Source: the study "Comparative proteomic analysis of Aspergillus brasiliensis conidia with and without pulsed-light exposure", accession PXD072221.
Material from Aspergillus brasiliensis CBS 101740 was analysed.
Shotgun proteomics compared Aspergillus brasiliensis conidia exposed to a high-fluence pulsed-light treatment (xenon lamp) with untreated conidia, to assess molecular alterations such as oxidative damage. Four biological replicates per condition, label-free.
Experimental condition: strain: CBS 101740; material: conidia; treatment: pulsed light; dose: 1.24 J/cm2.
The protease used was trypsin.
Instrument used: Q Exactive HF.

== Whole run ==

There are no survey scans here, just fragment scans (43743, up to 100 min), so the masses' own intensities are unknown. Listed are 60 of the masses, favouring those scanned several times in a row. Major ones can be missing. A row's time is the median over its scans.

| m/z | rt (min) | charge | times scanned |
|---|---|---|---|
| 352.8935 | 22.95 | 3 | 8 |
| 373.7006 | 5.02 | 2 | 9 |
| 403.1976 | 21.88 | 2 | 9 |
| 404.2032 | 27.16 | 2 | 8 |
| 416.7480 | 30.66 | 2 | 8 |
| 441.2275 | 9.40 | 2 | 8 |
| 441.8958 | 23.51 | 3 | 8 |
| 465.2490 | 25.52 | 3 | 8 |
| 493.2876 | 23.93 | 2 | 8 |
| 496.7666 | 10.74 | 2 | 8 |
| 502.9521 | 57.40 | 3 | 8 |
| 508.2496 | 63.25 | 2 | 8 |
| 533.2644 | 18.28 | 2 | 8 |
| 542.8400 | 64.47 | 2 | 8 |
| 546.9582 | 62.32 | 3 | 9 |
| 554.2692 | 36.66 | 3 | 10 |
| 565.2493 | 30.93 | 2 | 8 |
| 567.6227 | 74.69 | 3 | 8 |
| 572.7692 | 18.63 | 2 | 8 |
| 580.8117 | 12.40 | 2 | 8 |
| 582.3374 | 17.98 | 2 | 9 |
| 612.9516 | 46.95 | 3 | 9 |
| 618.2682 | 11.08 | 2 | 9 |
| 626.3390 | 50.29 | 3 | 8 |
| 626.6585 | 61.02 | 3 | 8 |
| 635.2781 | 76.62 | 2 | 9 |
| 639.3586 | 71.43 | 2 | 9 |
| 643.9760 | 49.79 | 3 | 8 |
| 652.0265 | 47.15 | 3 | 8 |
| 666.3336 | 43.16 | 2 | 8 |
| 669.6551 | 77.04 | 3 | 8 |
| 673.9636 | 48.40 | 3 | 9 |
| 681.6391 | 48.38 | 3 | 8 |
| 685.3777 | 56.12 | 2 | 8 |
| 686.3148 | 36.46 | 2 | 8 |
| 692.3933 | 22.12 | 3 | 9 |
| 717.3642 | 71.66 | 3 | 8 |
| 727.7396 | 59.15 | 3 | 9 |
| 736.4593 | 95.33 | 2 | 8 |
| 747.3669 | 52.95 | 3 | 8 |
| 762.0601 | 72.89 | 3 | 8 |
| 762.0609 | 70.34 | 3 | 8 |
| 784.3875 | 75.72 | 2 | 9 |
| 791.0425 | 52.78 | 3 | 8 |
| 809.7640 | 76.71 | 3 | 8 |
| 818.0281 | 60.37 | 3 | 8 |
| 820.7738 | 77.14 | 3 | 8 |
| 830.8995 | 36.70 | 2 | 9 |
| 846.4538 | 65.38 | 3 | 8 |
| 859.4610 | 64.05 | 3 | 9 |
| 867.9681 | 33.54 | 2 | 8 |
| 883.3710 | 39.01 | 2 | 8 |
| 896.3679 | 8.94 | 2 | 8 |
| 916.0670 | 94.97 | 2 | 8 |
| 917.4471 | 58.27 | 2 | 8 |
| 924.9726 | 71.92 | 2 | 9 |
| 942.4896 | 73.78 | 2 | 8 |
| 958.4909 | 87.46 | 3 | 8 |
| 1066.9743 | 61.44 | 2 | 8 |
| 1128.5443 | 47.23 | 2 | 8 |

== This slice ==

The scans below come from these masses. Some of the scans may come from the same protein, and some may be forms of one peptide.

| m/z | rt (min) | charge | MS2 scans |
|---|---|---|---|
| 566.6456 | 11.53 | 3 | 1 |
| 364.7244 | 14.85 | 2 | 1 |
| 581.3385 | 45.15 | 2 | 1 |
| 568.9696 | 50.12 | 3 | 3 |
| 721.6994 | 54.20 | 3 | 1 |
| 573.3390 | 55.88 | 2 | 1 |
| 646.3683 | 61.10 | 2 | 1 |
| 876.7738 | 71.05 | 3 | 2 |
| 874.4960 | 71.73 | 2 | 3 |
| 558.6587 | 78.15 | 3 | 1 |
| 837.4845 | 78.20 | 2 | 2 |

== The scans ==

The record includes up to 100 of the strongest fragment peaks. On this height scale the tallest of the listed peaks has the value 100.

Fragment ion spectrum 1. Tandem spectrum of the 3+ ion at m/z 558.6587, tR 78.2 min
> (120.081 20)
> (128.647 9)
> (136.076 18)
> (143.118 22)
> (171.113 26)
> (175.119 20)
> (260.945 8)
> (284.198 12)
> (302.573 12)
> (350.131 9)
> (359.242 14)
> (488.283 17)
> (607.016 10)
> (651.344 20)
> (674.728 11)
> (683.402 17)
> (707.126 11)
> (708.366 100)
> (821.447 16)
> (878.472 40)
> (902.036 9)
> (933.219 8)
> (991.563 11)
Candidates, best first:
1. VALITGGALGIGYEIAR [high]
Source protein: Short-chain dehydrogenase (ASPBRDRAFT_163630, A0A1L9U3Z2)
Fragment matches:
ion	m/z
y1	175.119
y3	359.242
y4	488.283
y5	651.344
y6	708.366
y7	821.447
y8	878.472
y9	991.563
b2	171.113
b3	284.198
b8	683.402
a2	143.118
immonium Y	136.076

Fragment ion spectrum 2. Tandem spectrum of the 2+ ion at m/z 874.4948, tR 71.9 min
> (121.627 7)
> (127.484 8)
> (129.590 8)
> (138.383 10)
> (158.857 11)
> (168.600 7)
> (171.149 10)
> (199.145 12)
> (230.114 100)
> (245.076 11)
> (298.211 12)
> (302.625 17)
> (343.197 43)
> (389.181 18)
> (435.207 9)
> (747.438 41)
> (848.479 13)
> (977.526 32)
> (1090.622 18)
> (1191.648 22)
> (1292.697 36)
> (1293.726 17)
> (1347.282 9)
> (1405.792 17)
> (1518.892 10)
Candidates, best first:
1. TQLLTTIETPYQIVK [high]
Source protein: O-methylsterigmatocystin oxidoreductase (ASPBRDRAFT_46187, A0A1L9UB58)
Fragment matches:
ion	m/z
y6	747.438
y7	848.479
y8	977.526
y9	1090.622
y10	1191.648
y11	1292.697
y12	1405.792
y13	1518.892
b2	230.114
b3	343.197
internal PYQ	389.181

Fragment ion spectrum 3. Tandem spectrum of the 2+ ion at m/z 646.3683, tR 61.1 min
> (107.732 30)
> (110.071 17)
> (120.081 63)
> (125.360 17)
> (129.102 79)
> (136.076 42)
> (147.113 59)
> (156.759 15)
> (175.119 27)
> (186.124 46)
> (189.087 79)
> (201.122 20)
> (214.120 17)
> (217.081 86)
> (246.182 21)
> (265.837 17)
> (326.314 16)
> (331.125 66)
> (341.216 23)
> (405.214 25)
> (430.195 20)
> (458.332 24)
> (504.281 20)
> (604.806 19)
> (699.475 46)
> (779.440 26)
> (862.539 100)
Candidates, best first:
1. SENVYLQVLVK [high]
Source protein: Large ribosomal subunit protein uL15/eL18 domain-containing protein (ASPBRDRAFT_186957, A0A1L9U752)
Fragment matches:
ion	m/z
y1	147.113
y2	246.182
y4	458.332
y6	699.475
y7	862.539
b2	217.081
b3	331.125
b4	430.195
y1-H2O	129.102
a2	189.087
internal NV-CO	186.124
internal NV	214.120
internal LQV	341.216
internal YLQ	405.214
internal VYLQ	504.281
immonium Y	136.076

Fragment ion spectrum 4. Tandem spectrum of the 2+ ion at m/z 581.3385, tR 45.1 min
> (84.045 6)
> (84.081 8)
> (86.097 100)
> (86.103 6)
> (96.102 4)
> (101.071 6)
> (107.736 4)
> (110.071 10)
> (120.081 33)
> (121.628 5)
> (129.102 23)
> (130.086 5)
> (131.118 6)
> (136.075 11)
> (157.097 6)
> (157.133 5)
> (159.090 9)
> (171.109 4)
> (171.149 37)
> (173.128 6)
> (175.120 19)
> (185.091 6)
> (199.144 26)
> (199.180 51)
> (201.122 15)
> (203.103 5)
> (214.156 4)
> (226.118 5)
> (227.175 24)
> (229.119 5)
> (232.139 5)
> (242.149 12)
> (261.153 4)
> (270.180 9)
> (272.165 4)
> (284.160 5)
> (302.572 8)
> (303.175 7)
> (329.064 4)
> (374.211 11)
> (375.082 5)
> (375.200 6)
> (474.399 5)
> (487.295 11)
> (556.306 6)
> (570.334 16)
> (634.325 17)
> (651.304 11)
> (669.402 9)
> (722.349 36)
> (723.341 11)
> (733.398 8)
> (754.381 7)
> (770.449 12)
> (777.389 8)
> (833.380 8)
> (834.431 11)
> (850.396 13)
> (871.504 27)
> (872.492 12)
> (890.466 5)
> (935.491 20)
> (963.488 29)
Candidates, best first:
1. LLTTVM[Oxidation]LAAGR [high]
Source protein: Short-chain dehydrogenase (ASPBRDRAFT_163630, A0A1L9U3Z2)
Fragment matches:
ion	m/z
y1	175.120
y2	232.139
y3	303.175
y4	374.211
y5	487.295
y6	634.325
y7	733.398
y9	935.491
b2	227.175
y6-CH4SO	570.334
y7-CH4SO	669.402
b7-H2O	770.449
a2	199.180
immonium L/I	86.097

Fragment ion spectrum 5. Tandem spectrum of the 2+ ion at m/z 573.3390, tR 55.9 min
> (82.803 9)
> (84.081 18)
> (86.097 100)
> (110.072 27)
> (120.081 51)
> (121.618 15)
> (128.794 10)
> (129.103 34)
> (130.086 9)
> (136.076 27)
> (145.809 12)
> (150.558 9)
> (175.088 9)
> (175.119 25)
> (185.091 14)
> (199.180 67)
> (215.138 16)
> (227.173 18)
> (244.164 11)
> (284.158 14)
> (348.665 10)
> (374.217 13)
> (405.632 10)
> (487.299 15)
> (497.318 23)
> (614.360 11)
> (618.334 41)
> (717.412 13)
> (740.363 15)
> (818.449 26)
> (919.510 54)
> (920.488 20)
Against scan 4, this peptide measures about 16.00 Da lighter. Recurring here: scan 4's b2, y1, y4 and y5. Moved by the same mass: that scan's y6 to 618.334, y7 to 717.412, y9 to 919.510.
Candidates, best first:
1. LLTTVMLAAGR [high]
Source protein: Short-chain dehydrogenase (ASPBRDRAFT_163630, A0A1L9U3Z2)
Fragment matches:
ion	m/z
y1	175.119
y4	374.217
y5	487.299
y6	618.334
y7	717.412
y8	818.449
y9	919.510
b2	227.173
a2	199.180
internal LT	215.138
immonium L/I	86.097

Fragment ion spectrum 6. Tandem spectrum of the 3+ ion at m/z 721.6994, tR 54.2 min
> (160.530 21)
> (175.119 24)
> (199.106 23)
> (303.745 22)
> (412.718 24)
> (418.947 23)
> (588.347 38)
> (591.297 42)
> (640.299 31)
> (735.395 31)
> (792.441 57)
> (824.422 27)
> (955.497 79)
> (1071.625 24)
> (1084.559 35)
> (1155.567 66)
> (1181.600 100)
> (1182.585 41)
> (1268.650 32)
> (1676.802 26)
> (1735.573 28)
Candidates, best first:
1. HAGVSSTIAASPEYGFGALTAR [fairly high]
Source protein: Sulfite reductase [NADPH] subunit beta (ASPBRDRAFT_78793, A0A1L9U588)
Fragment matches:
ion	m/z
y1	175.119
y6	588.347
y8	792.441
y9	955.497
y10	1084.559
y11	1181.600
y11^2	591.297
y12	1268.650
b7	640.299
b9	824.422
b9^2	412.718

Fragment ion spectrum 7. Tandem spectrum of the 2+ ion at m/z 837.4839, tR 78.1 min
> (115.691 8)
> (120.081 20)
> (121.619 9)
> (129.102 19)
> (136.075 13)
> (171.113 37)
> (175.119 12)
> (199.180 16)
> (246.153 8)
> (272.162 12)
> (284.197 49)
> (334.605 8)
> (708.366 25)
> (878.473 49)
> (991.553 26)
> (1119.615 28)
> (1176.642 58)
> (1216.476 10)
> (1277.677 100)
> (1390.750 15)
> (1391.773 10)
The same neutral mass as scan 1, at another charge and at about the same time. The peaks in common include that scan's b2, b3, y1, y6, y8 and y9.
Candidates, best first:
1. VALITGGALGIGYEIAR [high]
Source protein: Short-chain dehydrogenase (ASPBRDRAFT_163630, A0A1L9U3Z2)
Fragment matches:
ion	m/z
y1	175.119
y2	246.153
y6	708.366
y8	878.473
y9	991.553
y11	1119.615
y12	1176.642
y13	1277.677
y14	1390.750
b2	171.113
b3	284.197
internal ITG	272.162
immonium Y	136.075

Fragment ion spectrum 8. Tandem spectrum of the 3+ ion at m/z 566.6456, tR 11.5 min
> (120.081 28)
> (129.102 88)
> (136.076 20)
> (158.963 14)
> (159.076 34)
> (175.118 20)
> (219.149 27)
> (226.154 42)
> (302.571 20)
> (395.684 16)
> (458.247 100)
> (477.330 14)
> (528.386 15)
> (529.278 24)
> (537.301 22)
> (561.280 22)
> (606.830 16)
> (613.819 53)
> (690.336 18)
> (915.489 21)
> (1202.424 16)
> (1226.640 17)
Candidates, best first:
1. FVPKPVDPKEEKER [fairly high]
Source protein: tRNA-binding domain-containing protein (ASPBRDRAFT_48399, A0A1L9U5C9)
Fragment matches:
ion	m/z
y1	175.118
y5	690.336
y7	915.489
y7^2	458.247
y10	1226.640
y10^2	613.819
a2	219.149
internal PK	226.154
internal PKPVD	537.301
immonium F	120.081

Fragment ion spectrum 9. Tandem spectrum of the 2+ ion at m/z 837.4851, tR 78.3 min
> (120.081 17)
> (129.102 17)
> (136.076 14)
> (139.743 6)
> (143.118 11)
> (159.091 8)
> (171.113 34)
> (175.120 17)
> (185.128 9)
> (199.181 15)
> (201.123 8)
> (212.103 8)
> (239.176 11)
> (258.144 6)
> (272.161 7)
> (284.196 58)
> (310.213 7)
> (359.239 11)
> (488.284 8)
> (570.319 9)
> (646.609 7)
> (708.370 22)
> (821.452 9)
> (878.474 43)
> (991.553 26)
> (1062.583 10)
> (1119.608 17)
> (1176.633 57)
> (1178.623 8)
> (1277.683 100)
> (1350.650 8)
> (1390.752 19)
The same neutral mass as scan 1, in a different charge state and at about the same time. Shared peaks include that scan's b3, y1, y3, y4, y6, y7, y8 and y9.
Candidates, best first:
1. VALITGGALGIGYEIAR [high]
Source protein: Short-chain dehydrogenase (ASPBRDRAFT_163630, A0A1L9U3Z2)
Fragment matches:
ion	m/z
y1	175.120
y3	359.239
y4	488.284
y6	708.370
y7	821.452
y8	878.474
y9	991.553
y10	1062.583
y11	1119.608
y12	1176.633
y13	1277.683
y14	1390.752
b2	171.113
b3	284.196
a2	143.118
internal AL	185.128
internal ITG	272.161
immonium Y	136.076

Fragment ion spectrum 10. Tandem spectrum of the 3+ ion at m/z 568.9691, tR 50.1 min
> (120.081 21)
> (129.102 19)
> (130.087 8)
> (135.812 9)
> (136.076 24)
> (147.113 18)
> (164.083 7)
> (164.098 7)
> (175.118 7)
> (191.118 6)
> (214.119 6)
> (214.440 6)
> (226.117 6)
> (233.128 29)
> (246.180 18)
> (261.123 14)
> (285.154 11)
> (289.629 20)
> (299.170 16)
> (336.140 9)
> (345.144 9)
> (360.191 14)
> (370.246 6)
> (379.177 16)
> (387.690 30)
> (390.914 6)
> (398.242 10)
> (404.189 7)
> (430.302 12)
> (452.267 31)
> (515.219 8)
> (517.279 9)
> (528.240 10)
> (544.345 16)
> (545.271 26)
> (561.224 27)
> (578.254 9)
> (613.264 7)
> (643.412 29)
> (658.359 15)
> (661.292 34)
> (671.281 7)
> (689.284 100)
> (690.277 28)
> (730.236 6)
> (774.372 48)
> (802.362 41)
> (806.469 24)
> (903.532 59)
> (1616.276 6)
Candidates, best first:
1. SSDRDQLPYVNAIVK [high]
Source protein: O-methylsterigmatocystin oxidoreductase (ASPBRDRAFT_46187, A0A1L9UB58)
Fragment matches:
ion	m/z
y1	147.113
y2	246.180
y4	430.302
y5	544.345
y6	643.412
y7	806.469
y8	903.532
y8^2	452.267
b5	561.224
b6	689.284
b6^2	345.144
b7	802.362
y1-H2O	129.102
y1-NH3	130.087
b6-H2O^2	336.140
a6	661.292
a7	774.372
internal VN	214.119
internal PY-CO	233.128
internal PY	261.123
internal VNA	285.154
internal NAI	299.170
internal PYV	360.191
internal VNAI	398.242
internal DRDQ	515.219
internal PYVNA	545.271
internal PYVNAI	658.359
immonium Y	136.076

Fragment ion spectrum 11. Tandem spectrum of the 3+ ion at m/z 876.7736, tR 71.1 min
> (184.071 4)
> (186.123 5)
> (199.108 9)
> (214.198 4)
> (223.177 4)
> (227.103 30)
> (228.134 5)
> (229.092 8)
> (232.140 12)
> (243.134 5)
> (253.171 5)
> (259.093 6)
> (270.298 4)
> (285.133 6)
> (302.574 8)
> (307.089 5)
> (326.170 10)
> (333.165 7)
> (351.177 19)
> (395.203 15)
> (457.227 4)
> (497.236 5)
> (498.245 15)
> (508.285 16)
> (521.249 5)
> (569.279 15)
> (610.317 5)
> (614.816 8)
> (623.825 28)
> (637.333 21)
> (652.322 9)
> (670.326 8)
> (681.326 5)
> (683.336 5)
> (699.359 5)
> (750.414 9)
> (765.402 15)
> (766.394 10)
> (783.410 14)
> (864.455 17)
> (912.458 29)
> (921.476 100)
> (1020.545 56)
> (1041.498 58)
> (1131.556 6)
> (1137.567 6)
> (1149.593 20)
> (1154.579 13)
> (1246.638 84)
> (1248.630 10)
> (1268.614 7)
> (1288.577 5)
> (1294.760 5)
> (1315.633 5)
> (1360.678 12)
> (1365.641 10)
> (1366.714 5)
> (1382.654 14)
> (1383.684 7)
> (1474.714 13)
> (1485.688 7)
Candidates, best first:
1. NVHFATLEEINNPEVGNLELYGR [high]
Source protein: Short-chain dehydrogenase (ASPBRDRAFT_163630, A0A1L9U3Z2)
Fragment matches:
ion	m/z
y2	232.140
y3	395.203
y4	508.285
y5	637.333
y6	750.414
y7	864.455
y8	921.476
y9	1020.545
y10	1149.593
y11	1246.638
y11^2	623.825
y12	1360.678
y13	1474.714
b3	351.177
b4	498.245
b5	569.279
b6	670.326
b7	783.410
b8	912.458
b9	1041.498
b9^2	521.249
b10	1154.579
b11	1268.614
b12	1382.654
y11-H2O^2	614.816
y22-H2O^2	1248.630
b3-H2O	333.165
b6-H2O	652.322
b7-H2O	765.402
b7-NH3	766.394
b10-NH3	1137.567
b12-NH3	1365.641
a2	186.123
internal PE-CO	199.108
internal PE	227.103
internal IN	228.134
internal NN	229.092
internal LE	243.134
internal EE	259.093
internal HF	285.133
internal PEV	326.170
internal PEVGN	497.236
internal PEVGNL	610.317

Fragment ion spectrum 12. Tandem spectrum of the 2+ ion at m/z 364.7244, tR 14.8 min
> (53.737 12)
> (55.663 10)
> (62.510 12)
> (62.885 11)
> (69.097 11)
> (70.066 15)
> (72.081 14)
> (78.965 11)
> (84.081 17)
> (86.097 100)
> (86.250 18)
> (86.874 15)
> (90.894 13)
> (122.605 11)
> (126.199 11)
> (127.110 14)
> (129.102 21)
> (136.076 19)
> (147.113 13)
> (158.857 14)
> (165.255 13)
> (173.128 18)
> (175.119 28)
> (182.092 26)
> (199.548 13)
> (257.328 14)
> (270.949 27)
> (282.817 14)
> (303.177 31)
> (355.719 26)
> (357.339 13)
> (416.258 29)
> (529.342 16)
Candidates, best first: unassigned

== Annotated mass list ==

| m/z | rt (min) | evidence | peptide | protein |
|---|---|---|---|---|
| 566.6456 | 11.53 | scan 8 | FVPKPVDPKEEKER | tRNA-binding domain-containing protein (A0A1L9U5C9) |
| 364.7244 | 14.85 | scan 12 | unlabelled | - |
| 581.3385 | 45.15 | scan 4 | LLTTVM[Oxidation]LAAGR | Short-chain dehydrogenase (A0A1L9U3Z2) |
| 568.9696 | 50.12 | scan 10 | SSDRDQLPYVNAIVK | O-methylsterigmatocystin oxidoreductase (A0A1L9UB58) |
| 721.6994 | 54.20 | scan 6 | HAGVSSTIAASPEYGFGALTAR | Sulfite reductase [NADPH] subunit beta (A0A1L9U588) |
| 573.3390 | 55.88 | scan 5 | LLTTVMLAAGR | Short-chain dehydrogenase (A0A1L9U3Z2) |
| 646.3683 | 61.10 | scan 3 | SENVYLQVLVK | Large ribosomal subunit protein uL15/eL18 domain-containing protein (A0A1L9U752) |
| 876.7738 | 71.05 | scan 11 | NVHFATLEEINNPEVGNLELYGR | Short-chain dehydrogenase (A0A1L9U3Z2) |
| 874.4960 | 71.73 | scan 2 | TQLLTTIETPYQIVK | O-methylsterigmatocystin oxidoreductase (A0A1L9UB58) |
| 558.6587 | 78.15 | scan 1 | VALITGGALGIGYEIAR | Short-chain dehydrogenase (A0A1L9U3Z2) |
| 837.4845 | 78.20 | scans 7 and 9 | VALITGGALGIGYEIAR | Short-chain dehydrogenase (A0A1L9U3Z2) |

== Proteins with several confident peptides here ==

- Scans 1, 4, 5, 7, 9 and 11: 3 peptides of Short-chain dehydrogenase (ASPBRDRAFT_163630, A0A1L9U3Z2). These scans cover residues 22-38, 172-194 and 248-258 of its 332 residues.
- Scans 2 and 10: 2 peptides of O-methylsterigmatocystin oxidoreductase (ASPBRDRAFT_46187, A0A1L9UB58). These scans cover residues 244-258 and 348-362 of its 509 residues.